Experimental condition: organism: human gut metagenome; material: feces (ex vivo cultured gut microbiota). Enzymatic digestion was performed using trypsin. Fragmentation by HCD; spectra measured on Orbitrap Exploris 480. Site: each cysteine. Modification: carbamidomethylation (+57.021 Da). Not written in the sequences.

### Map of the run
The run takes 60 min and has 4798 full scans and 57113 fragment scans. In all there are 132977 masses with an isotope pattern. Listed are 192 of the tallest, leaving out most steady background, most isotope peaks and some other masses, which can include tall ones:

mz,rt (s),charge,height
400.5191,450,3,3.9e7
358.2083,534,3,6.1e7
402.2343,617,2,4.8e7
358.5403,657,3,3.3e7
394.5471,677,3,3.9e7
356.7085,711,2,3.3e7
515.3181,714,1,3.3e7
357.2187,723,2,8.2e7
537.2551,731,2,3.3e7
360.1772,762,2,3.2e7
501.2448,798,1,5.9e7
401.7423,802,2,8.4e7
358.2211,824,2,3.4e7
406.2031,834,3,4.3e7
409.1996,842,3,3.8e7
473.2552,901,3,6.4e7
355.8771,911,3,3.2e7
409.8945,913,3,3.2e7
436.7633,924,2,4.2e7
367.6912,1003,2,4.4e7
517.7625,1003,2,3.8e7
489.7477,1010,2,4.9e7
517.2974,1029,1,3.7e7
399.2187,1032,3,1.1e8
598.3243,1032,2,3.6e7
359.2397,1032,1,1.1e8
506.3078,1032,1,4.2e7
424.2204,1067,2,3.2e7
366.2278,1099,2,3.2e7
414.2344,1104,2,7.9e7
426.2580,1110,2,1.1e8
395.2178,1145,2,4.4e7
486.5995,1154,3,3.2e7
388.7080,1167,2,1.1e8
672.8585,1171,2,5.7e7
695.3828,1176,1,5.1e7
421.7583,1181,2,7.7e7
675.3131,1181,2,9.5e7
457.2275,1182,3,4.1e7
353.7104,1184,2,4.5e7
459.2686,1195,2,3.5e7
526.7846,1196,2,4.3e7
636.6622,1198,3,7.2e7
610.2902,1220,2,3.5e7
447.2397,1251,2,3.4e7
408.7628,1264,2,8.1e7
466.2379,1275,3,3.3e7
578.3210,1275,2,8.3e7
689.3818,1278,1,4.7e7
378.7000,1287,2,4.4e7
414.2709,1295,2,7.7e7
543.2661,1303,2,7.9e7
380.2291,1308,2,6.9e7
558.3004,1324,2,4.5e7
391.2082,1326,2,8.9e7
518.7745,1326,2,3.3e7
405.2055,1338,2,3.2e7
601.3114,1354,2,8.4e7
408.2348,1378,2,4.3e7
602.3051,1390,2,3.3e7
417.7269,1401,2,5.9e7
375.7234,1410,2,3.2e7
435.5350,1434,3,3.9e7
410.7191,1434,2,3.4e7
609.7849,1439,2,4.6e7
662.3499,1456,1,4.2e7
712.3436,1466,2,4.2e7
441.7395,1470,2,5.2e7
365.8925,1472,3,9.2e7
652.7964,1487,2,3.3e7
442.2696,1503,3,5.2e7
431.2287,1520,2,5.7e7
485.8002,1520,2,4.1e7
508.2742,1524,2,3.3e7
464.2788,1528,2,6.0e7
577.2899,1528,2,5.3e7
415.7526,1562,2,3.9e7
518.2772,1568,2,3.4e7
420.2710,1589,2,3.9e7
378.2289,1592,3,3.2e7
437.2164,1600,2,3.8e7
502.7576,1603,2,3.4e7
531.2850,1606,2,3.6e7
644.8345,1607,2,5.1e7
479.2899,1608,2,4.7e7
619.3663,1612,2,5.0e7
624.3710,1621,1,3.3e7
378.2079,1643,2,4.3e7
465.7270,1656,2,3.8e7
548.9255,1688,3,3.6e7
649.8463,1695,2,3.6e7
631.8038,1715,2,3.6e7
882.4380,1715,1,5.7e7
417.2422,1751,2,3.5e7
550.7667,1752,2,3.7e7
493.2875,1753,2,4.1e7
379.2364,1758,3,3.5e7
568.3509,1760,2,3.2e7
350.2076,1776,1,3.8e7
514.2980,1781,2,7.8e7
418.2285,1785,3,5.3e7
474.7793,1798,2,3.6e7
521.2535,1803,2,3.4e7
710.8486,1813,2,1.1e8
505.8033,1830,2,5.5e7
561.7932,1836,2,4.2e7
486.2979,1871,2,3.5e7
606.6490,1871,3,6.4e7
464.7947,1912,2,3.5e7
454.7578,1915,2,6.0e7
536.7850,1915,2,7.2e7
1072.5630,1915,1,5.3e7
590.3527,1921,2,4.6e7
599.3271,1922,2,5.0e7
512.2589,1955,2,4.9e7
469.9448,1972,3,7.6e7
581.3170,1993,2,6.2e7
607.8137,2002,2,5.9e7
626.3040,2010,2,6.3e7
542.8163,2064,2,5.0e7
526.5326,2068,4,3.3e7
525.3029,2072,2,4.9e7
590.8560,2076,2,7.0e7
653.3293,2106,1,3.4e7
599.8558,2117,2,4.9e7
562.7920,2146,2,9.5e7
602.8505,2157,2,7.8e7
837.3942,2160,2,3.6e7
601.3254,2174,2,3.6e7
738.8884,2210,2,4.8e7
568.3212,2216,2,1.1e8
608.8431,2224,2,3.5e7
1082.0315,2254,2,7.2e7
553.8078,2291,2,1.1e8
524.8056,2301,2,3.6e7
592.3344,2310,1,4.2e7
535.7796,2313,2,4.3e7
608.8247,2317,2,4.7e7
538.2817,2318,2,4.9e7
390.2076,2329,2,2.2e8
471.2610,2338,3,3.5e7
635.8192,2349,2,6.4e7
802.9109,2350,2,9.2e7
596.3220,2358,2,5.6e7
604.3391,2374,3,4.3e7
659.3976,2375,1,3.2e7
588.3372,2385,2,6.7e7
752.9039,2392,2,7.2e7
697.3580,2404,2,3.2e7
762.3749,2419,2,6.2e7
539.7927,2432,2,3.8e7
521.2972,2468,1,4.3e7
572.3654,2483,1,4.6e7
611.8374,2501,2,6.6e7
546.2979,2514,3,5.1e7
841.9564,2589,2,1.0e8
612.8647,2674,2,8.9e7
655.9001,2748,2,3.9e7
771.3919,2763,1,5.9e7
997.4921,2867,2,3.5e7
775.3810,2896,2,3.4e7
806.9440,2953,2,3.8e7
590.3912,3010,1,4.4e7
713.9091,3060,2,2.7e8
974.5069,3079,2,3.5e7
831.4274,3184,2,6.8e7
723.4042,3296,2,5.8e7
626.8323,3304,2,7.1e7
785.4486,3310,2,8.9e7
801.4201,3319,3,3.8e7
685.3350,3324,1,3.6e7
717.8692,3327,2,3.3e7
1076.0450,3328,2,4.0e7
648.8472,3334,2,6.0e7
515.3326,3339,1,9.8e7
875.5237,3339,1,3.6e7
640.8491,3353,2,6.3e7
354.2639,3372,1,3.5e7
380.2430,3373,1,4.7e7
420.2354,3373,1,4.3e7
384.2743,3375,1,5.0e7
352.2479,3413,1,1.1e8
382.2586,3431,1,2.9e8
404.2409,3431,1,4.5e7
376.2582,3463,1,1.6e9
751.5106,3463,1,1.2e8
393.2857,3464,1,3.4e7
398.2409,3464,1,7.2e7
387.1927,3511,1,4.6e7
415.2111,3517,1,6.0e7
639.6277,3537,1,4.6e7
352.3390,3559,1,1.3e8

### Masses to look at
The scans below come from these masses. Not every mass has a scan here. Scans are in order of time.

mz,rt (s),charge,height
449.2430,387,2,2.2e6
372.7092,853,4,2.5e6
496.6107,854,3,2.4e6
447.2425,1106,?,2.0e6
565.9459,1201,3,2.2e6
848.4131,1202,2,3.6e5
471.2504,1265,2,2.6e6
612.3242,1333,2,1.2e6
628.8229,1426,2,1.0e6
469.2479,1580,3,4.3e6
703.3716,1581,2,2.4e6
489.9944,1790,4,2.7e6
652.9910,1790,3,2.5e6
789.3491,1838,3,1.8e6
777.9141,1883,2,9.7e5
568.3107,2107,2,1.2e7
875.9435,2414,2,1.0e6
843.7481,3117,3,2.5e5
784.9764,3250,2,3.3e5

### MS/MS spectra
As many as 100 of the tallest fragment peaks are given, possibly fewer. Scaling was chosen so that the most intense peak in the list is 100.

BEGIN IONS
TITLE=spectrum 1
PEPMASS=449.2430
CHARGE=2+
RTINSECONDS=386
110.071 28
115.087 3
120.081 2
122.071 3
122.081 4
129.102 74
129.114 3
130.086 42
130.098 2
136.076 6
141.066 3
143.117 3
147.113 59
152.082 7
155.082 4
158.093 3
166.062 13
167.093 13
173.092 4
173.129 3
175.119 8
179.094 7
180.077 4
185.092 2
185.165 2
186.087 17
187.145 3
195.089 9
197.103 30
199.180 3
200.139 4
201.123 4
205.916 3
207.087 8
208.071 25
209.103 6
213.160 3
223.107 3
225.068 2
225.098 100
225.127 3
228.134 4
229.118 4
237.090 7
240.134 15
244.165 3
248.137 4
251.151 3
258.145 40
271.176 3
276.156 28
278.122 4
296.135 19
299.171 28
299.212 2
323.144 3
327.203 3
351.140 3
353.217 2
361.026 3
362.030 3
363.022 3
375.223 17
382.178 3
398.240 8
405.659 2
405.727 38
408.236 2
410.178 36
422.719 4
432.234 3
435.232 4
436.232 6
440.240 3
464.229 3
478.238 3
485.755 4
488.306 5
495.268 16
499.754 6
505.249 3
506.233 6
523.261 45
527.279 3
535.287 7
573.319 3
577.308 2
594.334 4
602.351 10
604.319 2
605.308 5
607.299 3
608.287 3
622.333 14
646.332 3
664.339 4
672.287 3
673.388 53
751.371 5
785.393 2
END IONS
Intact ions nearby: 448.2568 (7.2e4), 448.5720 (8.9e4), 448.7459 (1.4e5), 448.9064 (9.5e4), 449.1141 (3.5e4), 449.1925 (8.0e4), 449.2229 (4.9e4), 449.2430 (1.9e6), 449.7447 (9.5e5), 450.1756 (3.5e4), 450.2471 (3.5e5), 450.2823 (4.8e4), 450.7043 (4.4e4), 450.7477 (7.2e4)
Interpretation: SHANIVEK [99%]
Annotation: 225.098 = b2; 129.102 = y1-H2O; 147.113 = y1; 673.388 = y6; 523.261 = b5; 130.086 = y1-NH3; 258.145 = y2-H2O; 405.727 = y7(2+); 410.178 = b4; 197.103 = a2; 110.071 = imm(H); 276.156 = y2; 299.171 = ANI internal; 296.135 = b3; 186.087 = AN internal; 375.223 = y3; 495.268 = a5; 622.333 = b6; 602.351 = y5; 398.240 = ANIV internal; 207.087 = b2-H2O; 436.232 = HANI internal; 506.233 = b5-NH3; 209.103 = HA internal; 605.308 = b6-NH3; 751.371 = b7; 488.306 = y4; 278.122 = b3-H2O; 228.134 = NI internal; 200.139 = NI-CO internal; 229.118 = VE internal; 201.123 = VE-CO internal; 594.334 = a6; 505.249 = b5-H2O; 440.240 = prec-H2O(2+); 327.203 = NIV internal; 158.093 = AN-CO internal; 213.160 = IV internal; 323.144 = HAN internal; 604.319 = b6-H2O; 185.165 = IV-CO internal

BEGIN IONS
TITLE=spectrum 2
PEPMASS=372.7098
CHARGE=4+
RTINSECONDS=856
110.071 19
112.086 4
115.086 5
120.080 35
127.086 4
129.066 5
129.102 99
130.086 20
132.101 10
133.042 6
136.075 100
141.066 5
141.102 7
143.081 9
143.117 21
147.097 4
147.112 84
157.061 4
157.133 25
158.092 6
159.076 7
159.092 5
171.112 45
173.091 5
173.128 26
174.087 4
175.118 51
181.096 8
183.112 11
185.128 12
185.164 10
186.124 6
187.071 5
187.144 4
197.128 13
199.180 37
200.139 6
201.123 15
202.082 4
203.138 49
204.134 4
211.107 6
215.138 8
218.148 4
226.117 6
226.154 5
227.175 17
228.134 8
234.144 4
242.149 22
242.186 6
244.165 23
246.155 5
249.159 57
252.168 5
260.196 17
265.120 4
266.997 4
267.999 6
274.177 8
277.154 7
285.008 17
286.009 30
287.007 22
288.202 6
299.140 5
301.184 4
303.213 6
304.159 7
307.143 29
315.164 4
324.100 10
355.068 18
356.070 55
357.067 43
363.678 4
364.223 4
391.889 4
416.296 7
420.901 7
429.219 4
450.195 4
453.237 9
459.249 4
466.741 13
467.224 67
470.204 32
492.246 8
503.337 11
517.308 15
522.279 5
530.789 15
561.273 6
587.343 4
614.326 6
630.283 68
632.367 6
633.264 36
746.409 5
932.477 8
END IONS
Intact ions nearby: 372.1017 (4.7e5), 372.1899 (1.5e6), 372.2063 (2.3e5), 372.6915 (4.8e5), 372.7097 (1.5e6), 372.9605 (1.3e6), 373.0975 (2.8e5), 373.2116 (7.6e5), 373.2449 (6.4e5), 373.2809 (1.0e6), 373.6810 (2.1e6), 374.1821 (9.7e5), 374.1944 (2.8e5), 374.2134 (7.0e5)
Interpretation: LNSLKGENESLKR [90%]
Annotation: 175.118 = y1; 530.789 = y9(2+); 466.741 = y8(2+); 932.477 = y8; 228.134 = b2; 420.901 = y11(3+); 416.296 = y3; 200.139 = a2; 303.213 = y2; 158.092 = y1-NH3; 211.107 = b2-NH3; 632.367 = y5; 522.279 = y9-NH3(2+); 252.168 = y4(2+); 746.409 = y6; 112.086 = imm(R-NH3); 315.164 = b3; 391.889 = y10(3+)

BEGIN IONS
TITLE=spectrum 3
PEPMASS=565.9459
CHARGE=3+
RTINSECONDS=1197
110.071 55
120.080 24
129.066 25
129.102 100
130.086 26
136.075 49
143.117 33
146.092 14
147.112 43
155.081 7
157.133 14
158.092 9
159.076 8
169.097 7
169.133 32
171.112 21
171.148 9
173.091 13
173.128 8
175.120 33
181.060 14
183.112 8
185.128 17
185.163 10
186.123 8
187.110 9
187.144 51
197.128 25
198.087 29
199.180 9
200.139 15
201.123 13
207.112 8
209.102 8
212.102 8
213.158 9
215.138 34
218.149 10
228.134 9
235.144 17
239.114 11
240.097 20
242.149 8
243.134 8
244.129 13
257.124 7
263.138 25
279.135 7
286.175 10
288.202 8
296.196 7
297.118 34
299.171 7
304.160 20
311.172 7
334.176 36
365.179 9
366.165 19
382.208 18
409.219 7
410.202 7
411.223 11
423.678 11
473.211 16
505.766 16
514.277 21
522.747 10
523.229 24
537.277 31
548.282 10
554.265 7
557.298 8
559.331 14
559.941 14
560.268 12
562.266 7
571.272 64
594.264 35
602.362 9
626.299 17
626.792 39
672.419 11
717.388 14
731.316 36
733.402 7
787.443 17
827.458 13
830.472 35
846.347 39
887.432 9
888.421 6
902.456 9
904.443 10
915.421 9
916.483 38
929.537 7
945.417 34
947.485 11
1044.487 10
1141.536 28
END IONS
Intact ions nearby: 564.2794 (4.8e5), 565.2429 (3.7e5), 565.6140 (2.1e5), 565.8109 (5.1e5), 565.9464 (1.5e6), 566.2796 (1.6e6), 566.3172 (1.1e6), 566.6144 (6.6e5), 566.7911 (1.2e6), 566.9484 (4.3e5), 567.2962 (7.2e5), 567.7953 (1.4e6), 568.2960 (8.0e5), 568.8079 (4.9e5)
Interpretation: QQGLQPVVDHATCSR [99%]
Annotation: 571.272 = y10(2+); 110.071 = imm(H); 626.792 = y11-NH3(2+); 846.347 = y7; 731.316 = y6; 594.264 = y5; 945.417 = y8; 297.118 = b3-NH3; 175.120 = y1; 537.277 = b5-H2O; 1141.536 = y10; 523.229 = y4; 240.097 = b2-NH3; 366.165 = y6(2+); 626.299 = y11-H2O(2+); 473.211 = y8(2+); 559.941 = prec-H2O(3+); 560.268 = prec-NH3(3+); 947.485 = b9-H2O; 423.678 = y7(2+); 411.223 = PVVD internal; 239.114 = b2-H2O; 548.282 = PVVDH internal; 522.747 = y9(2+); 1044.487 = y9; 158.092 = y1-NH3; 733.402 = b7-H2O; 562.266 = y10-H2O(2+); 299.171 = QGL internal; 257.124 = b2; 410.202 = b4-NH3; 409.219 = b4-H2O; 296.196 = PVV internal

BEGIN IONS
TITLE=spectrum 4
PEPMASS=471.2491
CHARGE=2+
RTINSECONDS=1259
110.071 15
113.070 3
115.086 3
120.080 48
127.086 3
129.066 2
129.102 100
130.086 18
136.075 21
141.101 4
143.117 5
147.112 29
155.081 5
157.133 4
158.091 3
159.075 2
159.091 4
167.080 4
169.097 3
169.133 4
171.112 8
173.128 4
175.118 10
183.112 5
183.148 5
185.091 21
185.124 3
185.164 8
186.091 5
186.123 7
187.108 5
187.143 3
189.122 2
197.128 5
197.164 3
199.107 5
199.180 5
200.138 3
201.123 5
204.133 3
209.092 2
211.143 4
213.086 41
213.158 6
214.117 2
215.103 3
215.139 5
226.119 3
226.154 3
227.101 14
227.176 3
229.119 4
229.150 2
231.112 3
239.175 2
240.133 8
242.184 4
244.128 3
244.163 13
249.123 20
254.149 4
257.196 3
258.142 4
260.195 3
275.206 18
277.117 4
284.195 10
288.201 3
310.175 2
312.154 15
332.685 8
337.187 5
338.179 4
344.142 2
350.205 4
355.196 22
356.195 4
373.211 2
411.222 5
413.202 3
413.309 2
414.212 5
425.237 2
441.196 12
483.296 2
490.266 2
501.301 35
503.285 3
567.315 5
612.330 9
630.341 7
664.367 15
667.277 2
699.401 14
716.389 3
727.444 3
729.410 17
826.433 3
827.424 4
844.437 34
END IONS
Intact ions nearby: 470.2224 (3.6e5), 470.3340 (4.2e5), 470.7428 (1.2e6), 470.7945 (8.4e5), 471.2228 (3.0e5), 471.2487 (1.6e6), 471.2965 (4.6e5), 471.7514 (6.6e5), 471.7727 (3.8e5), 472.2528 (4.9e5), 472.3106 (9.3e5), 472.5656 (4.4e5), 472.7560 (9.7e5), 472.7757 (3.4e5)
Interpretation: PDVEPEKK [99%]
Annotation: 129.102 = y1-H2O; 213.086 = b2; 501.301 = y4; 844.437 = y7; 147.112 = y1; 355.196 = PEK internal; 185.091 = a2; 130.086 = y1-NH3; 275.206 = y2; 729.410 = y6; 312.154 = b3; 441.196 = b4; 612.330 = y5-H2O; 630.341 = y5; 337.187 = PEK-H2O internal; 414.212 = y7-NH3(2+); 257.196 = y2-H2O; 826.433 = y7-H2O; 413.202 = a4; 344.142 = DVE internal

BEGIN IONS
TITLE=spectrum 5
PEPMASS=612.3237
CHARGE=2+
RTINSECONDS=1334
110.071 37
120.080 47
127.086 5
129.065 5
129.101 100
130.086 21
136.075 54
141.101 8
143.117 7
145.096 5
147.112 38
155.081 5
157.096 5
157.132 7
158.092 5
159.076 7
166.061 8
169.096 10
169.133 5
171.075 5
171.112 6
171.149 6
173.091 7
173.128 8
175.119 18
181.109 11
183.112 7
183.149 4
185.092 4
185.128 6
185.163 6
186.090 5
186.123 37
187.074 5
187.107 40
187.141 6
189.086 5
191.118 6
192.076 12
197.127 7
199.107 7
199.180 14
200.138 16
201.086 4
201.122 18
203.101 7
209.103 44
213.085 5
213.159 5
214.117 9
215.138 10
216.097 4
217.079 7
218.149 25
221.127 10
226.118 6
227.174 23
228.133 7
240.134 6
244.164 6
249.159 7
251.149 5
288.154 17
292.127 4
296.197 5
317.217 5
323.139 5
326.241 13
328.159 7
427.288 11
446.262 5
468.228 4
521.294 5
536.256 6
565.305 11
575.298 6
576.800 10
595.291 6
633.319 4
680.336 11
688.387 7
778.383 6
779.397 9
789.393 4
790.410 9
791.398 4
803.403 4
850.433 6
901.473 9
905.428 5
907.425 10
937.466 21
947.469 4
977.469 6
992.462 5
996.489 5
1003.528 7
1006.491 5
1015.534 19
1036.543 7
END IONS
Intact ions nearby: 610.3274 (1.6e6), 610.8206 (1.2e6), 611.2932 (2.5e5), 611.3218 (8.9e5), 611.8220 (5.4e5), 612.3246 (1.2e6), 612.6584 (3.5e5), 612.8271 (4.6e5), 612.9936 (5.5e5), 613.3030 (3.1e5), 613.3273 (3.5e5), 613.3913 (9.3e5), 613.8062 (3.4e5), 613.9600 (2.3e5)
Interpretation: AHNNVLEEVAK [99%]
Annotation: 129.101 = y1-H2O; 209.103 = b2; 147.112 = y1; 110.071 = imm(H); 218.149 = y2; 130.086 = y1-NH3; 1015.534 = y9; 201.122 = y2-NH3; 288.154 = y5(2+); 200.138 = y2-H2O; 181.109 = a2; 907.425 = b8; 576.800 = y10(2+); 688.387 = y6; 328.159 = NNV internal; 536.256 = b5; 575.298 = y5; 778.383 = b7; 446.262 = y4; 1006.491 = b9; 317.217 = y3

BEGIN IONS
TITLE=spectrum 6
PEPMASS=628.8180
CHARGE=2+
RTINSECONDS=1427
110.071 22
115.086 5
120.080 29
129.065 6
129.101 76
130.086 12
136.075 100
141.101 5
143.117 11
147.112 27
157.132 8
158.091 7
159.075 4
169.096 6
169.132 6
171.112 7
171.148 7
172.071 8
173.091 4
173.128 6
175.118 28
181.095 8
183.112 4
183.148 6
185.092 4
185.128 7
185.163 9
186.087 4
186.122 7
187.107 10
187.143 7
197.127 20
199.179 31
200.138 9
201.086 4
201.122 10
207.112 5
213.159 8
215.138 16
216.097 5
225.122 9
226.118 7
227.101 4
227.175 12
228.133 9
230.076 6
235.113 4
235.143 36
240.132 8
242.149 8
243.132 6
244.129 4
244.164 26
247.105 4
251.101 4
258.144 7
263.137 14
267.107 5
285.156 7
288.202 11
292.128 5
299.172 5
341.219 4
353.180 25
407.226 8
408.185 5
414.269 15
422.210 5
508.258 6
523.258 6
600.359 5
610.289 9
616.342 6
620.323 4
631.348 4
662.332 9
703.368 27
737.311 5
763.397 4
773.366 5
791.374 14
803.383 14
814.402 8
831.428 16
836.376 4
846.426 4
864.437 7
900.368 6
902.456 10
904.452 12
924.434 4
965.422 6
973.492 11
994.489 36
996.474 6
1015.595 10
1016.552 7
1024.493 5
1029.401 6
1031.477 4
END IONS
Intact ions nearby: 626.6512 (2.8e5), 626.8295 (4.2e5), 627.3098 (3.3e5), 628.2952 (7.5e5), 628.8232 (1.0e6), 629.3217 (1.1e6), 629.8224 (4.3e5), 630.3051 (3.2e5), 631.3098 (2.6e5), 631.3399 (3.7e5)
Interpretation: YVYQSAEQLR [99%]
Annotation: 136.075 = imm(Y); 994.489 = y8; 235.143 = a2; 175.118 = y1; 703.368 = y6; 831.428 = y7; 263.137 = b2; 288.202 = y2; 814.402 = y7-NH3; 158.091 = y1-NH3; 616.342 = y5; 408.185 = b3-H2O

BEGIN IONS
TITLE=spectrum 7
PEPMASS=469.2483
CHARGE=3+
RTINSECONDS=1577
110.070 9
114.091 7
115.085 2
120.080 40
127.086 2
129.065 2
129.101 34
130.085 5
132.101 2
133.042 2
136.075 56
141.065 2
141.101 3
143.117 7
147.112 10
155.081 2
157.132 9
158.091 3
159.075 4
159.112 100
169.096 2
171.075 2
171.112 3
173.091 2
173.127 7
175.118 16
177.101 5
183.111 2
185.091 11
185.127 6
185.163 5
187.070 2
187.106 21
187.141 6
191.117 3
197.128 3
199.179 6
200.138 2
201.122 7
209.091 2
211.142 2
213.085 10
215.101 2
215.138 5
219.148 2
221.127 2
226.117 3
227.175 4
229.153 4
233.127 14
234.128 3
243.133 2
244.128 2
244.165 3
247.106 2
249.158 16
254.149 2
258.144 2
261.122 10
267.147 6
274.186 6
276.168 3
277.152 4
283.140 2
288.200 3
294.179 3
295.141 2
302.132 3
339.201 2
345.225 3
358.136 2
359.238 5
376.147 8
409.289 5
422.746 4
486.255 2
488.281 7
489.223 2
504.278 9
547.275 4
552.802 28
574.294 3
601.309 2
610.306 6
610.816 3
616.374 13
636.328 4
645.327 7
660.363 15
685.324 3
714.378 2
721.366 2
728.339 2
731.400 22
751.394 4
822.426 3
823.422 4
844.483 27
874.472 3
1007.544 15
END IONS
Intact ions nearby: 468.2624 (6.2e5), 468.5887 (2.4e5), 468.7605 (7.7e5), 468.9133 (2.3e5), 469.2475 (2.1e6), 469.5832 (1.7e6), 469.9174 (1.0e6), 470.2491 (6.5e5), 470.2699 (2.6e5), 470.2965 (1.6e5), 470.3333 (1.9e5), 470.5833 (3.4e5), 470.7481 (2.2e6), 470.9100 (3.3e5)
Interpretation: SVDPYLDKEALR [50%] or SVDPYLDKEAIR [50%]
Annotation (first sequence): 159.112 = a2; 136.075 = imm(Y); 552.802 = y9(2+); 844.483 = y7; 731.400 = y6; 187.106 = b2; 175.118 = y1; 249.158 = YL-CO internal; 1007.544 = y8; 233.127 = PY-CO internal; 616.374 = y5; 185.091 = DP-CO internal; 213.085 = DP internal; 261.122 = PY internal; 504.278 = y8(2+); 157.132 = AL-CO internal; 376.147 = DPY internal; 488.281 = y4; 185.127 = AL internal; 359.238 = y3; 277.152 = YL internal; 422.746 = y7(2+); 158.091 = y1-NH3; 234.128 = PY-CO internal 13C; 288.200 = y2; 302.132 = b3; 601.309 = y10-H2O(2+); 244.128 = DK internal; 169.096 = b2-H2O; 714.378 = y6-NH3; 215.101 = VD internal; 258.144 = KE internal; 486.255 = LDKE internal

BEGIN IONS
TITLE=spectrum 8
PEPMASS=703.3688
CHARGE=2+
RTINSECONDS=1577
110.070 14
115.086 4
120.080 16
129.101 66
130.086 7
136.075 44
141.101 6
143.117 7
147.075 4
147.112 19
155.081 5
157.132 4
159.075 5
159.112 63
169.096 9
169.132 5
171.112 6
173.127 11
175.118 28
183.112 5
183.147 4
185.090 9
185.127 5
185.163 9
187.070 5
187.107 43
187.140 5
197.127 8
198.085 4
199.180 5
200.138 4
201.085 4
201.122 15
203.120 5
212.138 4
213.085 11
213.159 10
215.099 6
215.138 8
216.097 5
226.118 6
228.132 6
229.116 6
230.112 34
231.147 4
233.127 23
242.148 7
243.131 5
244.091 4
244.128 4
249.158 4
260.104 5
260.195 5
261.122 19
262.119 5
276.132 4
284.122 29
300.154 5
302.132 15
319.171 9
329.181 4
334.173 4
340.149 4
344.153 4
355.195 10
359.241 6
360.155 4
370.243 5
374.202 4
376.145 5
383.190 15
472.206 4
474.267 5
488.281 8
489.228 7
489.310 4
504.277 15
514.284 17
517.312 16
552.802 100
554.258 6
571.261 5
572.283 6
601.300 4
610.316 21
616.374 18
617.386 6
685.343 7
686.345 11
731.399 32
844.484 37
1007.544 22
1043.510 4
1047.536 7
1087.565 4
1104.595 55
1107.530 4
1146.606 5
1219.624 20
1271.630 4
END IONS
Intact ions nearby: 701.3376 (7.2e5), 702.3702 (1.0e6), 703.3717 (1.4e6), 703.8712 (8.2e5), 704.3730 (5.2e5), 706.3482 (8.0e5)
Interpretation: SVDPYLDKEALR [50%] or SVDPYLDKEAIR [50%]
Annotation (first sequence): 552.802 = y9(2+); 159.112 = a2; 1104.595 = y9; 136.075 = imm(Y); 187.107 = b2; 844.484 = y7; 731.399 = y6; 284.122 = b3-H2O; 175.118 = y1; 233.127 = PY-CO internal; 1007.544 = y8; 610.316 = y10(2+); 1219.624 = y10; 261.122 = PY internal; 616.374 = y5; 302.132 = b3; 504.277 = y8(2+); 201.122 = LD-CO internal; 213.085 = DP internal; 185.090 = DP-CO internal; 169.096 = b2-H2O; 488.281 = y4; 489.228 = DPYL internal; 229.116 = LD internal; 215.099 = VD internal; 359.241 = y3; 376.145 = DPY internal; 185.127 = AL internal; 201.085 = EA internal; 244.128 = DK internal; 329.181 = KEA internal; 1087.565 = y9-NH3; 157.132 = AL-CO internal

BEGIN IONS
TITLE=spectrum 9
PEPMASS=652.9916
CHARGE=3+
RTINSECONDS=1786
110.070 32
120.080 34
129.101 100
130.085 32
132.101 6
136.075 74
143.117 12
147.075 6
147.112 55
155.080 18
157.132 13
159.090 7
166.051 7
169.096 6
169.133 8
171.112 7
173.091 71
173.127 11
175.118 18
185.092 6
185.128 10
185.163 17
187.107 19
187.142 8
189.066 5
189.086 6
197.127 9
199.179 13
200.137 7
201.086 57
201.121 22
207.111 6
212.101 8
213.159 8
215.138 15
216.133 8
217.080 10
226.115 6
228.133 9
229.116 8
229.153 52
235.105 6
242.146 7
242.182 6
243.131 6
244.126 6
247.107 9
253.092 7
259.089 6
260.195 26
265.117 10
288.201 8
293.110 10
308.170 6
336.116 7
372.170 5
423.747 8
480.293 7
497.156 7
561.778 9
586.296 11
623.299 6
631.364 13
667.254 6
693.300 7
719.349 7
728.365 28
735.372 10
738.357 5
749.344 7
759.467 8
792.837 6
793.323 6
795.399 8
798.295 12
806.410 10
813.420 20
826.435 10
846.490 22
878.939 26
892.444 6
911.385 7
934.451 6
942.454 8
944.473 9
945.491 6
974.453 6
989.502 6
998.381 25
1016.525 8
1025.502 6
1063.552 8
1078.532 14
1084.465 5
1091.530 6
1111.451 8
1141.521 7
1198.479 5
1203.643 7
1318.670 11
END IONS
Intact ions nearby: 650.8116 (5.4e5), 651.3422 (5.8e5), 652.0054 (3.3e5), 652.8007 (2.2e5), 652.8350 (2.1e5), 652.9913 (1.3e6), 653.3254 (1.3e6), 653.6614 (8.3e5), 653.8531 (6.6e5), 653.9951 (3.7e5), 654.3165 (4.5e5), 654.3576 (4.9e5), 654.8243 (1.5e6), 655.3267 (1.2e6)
Interpretation: AEMGLHDEDISKEEILK [99%]
Annotation: 129.101 = y1-H2O; 173.091 = a2; 201.086 = b2; 147.112 = y1; 110.070 = imm(H); 130.085 = y1-NH3; 728.365 = y12(2+); 878.939 = y15(2+); 260.195 = y2; 998.381 = b9; 846.490 = y7; 813.420 = y14(2+); 631.364 = y5; 586.296 = y15(3+); 1318.670 = y11; 187.142 = y3(2+); 759.467 = y6; 1111.451 = b10; 423.747 = y7(2+); 497.156 = HDED internal; 1203.643 = y10; 719.349 = y12-H2O(2+); 480.293 = y8(2+); 792.837 = b14(2+); 308.170 = GLH internal; 934.451 = y16-H2O(2+); 242.182 = y2-H2O; 1198.479 = b11

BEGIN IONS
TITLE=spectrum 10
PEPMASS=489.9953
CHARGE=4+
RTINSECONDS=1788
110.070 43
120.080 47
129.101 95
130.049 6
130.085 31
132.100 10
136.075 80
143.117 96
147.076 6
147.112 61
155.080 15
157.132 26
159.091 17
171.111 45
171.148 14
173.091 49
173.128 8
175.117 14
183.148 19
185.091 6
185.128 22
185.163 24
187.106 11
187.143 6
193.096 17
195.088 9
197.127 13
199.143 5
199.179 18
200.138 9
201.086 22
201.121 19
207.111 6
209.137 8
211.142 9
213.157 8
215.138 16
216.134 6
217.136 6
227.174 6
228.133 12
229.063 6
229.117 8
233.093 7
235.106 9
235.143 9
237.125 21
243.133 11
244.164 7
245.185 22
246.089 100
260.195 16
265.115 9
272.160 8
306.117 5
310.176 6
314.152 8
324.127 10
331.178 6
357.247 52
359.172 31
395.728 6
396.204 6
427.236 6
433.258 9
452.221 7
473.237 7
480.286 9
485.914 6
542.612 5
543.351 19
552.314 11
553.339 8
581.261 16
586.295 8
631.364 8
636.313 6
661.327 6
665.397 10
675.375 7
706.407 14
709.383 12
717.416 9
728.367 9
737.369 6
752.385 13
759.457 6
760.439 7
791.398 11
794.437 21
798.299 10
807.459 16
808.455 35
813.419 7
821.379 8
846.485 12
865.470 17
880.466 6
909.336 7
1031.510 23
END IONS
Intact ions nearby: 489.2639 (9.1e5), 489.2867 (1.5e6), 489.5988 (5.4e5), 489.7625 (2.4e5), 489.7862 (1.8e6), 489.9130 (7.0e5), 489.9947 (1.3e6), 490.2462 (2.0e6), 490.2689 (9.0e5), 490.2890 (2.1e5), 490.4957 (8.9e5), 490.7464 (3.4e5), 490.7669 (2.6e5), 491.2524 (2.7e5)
Same neutral mass as scan 9, in a different charge state and at about the same time. Shared peaks include scan 9's y3(2+), y5, y6, y7, y8(2+), y12(2+), y14(2+) and y15(3+).
Interpretation: AEMGLHDEDISKEEILK [99%]
Annotation: 129.101 = y1-H2O; 147.112 = y1; 173.091 = a2; 110.070 = imm(H); 130.085 = y1-NH3; 201.086 = b2; 260.195 = y2; 846.485 = y7; 480.286 = y8(2+); 728.367 = y12(2+); 631.364 = y5; 586.295 = y15(3+); 813.419 = y14(2+); 187.143 = y3(2+); 485.914 = y12(3+); 759.457 = y6; 542.612 = y14(3+)

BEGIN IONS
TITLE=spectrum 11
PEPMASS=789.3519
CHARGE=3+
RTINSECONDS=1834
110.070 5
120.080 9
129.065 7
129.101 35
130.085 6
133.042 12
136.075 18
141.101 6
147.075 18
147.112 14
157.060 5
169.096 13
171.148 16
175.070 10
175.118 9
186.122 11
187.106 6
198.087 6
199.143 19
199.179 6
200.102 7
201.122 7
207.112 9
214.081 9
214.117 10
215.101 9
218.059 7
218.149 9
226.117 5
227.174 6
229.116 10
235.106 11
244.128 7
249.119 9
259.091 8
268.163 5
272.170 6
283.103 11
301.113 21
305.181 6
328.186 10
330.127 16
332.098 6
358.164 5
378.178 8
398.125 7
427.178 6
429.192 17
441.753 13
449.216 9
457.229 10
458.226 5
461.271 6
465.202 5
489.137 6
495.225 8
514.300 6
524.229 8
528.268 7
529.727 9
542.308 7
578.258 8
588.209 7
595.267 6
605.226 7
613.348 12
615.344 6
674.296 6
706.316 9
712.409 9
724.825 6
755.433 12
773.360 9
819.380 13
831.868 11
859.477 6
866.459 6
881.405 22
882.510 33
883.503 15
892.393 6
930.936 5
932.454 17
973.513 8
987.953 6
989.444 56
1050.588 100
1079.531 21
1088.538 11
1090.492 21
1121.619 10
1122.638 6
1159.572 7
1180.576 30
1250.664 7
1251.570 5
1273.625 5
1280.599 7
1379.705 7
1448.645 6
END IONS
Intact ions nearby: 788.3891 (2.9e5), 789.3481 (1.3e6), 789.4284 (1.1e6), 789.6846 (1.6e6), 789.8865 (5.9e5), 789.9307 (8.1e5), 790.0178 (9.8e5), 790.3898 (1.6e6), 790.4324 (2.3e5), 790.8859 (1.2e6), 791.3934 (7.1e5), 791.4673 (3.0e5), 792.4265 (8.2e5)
Interpretation: SSGCNVVDVDDKTPWQEACAK [99%]
Annotation: 989.444 = y8; 129.101 = y1-H2O; 881.405 = y15(2+); 1090.492 = y9; 147.075 = a2; 429.192 = VDVD internal; 330.127 = DVD internal; 147.112 = y1; 133.042 = imm(C(cam)); 831.868 = y14(2+); 175.070 = b2; 449.216 = y4; 706.316 = y6; 218.149 = y2; 214.081 = b3-H2O; 578.258 = y5; 495.225 = y8(2+); 378.178 = y3; 201.122 = y2-NH3; 588.209 = b6-NH3; 605.226 = b6; 892.393 = y7; 332.098 = GCN internal; 987.953 = y17(2+); 724.825 = y12(2+); 1448.645 = y12; 130.085 = y1-NH3; 489.137 = b5-NH3; 157.060 = b2-H2O; 930.936 = y16(2+)

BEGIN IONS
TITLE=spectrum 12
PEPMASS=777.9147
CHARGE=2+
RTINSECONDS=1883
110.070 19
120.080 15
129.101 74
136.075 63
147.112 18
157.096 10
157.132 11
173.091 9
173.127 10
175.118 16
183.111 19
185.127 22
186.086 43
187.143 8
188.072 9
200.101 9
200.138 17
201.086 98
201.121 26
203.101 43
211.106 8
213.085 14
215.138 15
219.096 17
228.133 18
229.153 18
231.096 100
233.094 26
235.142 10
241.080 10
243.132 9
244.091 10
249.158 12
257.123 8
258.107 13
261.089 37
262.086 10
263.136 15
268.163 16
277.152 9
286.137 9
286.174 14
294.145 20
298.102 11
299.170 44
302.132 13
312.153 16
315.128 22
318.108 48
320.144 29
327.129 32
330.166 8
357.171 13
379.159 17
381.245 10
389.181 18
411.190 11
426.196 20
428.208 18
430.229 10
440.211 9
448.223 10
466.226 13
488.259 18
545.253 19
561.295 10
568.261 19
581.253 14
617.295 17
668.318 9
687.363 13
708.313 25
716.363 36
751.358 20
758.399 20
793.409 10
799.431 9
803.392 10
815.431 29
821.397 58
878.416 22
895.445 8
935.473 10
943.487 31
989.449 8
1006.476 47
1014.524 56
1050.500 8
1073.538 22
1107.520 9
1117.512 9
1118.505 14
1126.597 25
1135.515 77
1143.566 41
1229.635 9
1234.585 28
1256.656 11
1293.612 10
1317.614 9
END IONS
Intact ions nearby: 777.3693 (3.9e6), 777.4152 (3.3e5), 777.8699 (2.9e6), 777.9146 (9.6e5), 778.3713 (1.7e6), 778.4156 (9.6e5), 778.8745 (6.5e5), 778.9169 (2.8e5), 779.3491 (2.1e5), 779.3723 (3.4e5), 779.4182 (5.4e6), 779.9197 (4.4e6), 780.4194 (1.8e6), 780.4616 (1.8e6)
Interpretation: unknown

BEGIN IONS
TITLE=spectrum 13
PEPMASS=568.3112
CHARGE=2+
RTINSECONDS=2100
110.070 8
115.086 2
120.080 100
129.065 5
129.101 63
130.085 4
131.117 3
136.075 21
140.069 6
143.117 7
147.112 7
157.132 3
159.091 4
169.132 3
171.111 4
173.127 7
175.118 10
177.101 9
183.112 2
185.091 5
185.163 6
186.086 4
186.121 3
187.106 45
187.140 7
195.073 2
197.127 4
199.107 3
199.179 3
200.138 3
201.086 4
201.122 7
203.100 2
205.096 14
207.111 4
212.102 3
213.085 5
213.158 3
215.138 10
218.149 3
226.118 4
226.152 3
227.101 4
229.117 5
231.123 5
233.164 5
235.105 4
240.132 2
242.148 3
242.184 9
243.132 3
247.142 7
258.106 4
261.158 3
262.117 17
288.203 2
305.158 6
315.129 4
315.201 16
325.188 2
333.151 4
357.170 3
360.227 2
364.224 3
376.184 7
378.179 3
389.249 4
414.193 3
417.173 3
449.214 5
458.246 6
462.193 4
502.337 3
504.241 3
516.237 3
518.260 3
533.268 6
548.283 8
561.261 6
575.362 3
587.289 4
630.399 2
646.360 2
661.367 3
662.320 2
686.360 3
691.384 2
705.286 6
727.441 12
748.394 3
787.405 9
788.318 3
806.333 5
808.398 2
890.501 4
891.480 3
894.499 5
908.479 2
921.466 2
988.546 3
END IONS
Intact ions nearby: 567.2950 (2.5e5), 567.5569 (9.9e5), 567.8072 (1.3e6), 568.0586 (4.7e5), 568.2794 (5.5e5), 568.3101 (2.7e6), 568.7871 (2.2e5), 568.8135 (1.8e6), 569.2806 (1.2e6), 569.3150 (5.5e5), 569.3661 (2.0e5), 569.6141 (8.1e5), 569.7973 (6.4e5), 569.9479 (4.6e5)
Interpretation: FGGAEVFIKPA [99%]
Annotation: 120.080 = imm(F); 187.106 = y2; 262.117 = b3; 315.201 = y3; 205.096 = b2; 177.101 = a2; 376.184 = EVF internal; 561.261 = b6; 305.158 = a4; 533.268 = a6; 462.193 = b5; 315.129 = GGAE internal; 389.249 = FIK internal; 258.106 = GAE internal; 186.086 = GGA internal; 333.151 = b4; 575.362 = y5; 988.546 = y10; 360.227 = VFI internal

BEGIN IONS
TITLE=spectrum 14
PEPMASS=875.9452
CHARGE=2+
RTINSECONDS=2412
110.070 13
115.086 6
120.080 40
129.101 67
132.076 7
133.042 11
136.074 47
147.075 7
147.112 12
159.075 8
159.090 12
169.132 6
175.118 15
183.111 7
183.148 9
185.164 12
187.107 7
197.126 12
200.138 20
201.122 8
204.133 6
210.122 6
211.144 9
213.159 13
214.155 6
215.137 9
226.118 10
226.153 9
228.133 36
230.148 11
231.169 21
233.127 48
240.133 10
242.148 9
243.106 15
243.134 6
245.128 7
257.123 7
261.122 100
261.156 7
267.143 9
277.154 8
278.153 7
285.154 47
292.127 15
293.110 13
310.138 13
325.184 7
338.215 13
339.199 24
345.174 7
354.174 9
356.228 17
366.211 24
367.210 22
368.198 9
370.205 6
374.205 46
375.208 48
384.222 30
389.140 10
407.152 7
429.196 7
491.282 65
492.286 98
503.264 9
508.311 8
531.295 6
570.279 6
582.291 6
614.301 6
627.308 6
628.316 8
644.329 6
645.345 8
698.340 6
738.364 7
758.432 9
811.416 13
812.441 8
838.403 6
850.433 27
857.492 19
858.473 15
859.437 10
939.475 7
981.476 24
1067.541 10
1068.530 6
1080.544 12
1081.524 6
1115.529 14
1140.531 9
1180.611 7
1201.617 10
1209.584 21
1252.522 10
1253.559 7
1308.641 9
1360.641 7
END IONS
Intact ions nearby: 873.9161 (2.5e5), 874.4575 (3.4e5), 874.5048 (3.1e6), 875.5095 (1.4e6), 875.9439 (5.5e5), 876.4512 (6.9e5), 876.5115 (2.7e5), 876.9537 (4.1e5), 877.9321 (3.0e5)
Interpretation: TKDPQQIQQIFNQY [90%]
Annotation: 136.074 = imm(Y); 120.080 = imm(F); 292.127 = y2-H2O; 310.138 = y2; 811.416 = b7; 293.110 = y2-NH3; 230.148 = b2; 1067.541 = b9; 345.174 = b3; 1180.611 = b10; 407.152 = y3-NH3; 939.475 = b8; 582.291 = b10-NH3(2+); 698.340 = b6; 570.279 = b5

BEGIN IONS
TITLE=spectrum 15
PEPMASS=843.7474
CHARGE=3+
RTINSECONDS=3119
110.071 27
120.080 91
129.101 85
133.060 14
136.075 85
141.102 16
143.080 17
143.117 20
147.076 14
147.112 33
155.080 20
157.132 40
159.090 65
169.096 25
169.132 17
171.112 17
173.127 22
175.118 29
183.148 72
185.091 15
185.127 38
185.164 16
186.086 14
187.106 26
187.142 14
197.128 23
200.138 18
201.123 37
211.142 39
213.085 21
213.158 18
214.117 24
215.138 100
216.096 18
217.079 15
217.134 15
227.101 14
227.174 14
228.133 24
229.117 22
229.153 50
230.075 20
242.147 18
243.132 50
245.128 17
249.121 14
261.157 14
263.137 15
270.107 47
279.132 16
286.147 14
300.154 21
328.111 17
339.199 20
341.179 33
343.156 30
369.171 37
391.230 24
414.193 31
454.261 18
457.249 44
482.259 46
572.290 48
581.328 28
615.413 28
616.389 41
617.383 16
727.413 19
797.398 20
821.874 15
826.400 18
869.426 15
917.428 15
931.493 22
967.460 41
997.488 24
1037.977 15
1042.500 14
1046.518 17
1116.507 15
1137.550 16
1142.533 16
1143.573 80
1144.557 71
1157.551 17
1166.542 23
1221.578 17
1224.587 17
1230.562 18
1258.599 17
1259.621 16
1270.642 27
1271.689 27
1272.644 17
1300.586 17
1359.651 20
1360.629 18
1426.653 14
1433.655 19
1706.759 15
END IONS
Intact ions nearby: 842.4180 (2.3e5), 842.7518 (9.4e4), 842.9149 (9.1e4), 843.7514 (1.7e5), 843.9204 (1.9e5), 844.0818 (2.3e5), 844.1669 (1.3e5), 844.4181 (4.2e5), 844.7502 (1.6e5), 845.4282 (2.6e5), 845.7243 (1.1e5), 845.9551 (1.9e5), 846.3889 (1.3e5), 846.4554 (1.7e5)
Interpretation: IQ[+0.9840]PGDVLVTDMTDPDWEPIMKK [65%] or IQPGDVLVTDMTDPDWEPIMKK isolated at M+1 [20%]
Annotation (first sequence): 215.138 = a2; 129.101 = y1-H2O; 1143.573 = y9; 159.090 = imm(W); 243.132 = b2; 572.290 = y9(2+); 270.107 = PGD internal; 482.259 = PGDVL internal; 457.249 = y7-H2O(2+); 616.389 = y5; 369.171 = PGDV internal; 147.112 = y1; 931.493 = y7; 1359.651 = y11; 727.413 = y6-H2O; 328.111 = DPD internal; 1046.518 = y8; 1258.599 = y10; 1706.759 = y14

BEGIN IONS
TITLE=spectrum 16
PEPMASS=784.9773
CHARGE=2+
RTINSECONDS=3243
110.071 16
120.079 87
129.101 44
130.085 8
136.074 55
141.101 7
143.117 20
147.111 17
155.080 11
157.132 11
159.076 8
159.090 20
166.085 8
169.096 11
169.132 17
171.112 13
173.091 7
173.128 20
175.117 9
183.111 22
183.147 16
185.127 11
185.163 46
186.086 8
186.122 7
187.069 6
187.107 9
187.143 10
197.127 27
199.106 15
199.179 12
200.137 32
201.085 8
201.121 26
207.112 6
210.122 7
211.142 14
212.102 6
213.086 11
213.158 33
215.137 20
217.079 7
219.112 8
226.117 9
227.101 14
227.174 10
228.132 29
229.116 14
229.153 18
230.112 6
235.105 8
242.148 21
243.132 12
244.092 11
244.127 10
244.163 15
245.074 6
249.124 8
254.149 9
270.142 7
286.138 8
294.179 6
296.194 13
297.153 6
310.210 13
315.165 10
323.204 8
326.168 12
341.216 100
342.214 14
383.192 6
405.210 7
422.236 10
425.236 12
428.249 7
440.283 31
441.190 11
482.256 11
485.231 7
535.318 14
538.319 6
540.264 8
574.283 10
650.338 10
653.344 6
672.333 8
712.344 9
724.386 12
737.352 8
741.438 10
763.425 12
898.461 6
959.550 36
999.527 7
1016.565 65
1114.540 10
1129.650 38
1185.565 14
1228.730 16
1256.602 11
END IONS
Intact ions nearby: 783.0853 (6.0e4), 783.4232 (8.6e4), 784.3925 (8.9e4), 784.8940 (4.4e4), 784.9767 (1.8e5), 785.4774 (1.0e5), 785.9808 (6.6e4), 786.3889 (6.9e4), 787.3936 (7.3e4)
Interpretation: VIQVIGPVLDIQFK [99%]
Annotation: 341.216 = b3; 120.079 = imm(F); 1016.565 = y9; 185.163 = a2; 129.101 = y1-H2O; 1129.650 = y10; 959.550 = y8; 213.158 = b2; 440.283 = b4; 147.111 = y1; 1228.730 = y11; 535.318 = y4; 310.210 = PVL internal; 425.236 = PVLD internal; 763.425 = y6; 650.338 = y5; 422.236 = y3; 254.149 = GPV internal; 130.085 = y1-NH3; 323.204 = b3-H2O; 405.210 = y3-NH3; 294.179 = y2; 538.319 = PVLDI internal

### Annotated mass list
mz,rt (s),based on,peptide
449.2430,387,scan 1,SHANIVEK
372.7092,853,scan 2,LNSLKGENESLKR
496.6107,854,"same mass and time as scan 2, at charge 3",LNSLKGENESLKR
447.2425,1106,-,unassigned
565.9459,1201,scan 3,QQGLQPVVDHATCSR
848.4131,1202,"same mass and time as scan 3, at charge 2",QQGLQPVVDHATCSR
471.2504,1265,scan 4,PDVEPEKK
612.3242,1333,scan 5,AHNNVLEEVAK
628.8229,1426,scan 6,YVYQSAEQLR
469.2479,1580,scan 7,SVDPYLDKEALR (I or L uncertain)
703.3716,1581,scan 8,SVDPYLDKEALR (I or L uncertain)
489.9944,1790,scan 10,AEMGLHDEDISKEEILK
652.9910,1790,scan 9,AEMGLHDEDISKEEILK
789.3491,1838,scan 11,SSGCNVVDVDDKTPWQEACAK
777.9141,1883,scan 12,unassigned
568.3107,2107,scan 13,FGGAEVFIKPA
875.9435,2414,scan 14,TKDPQQIQQIFNQY
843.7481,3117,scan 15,IQ[+0.9840]PGDVLVTDMTDPDWEPIMKK (uncertain)
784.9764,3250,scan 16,VIQVIGPVLDIQFK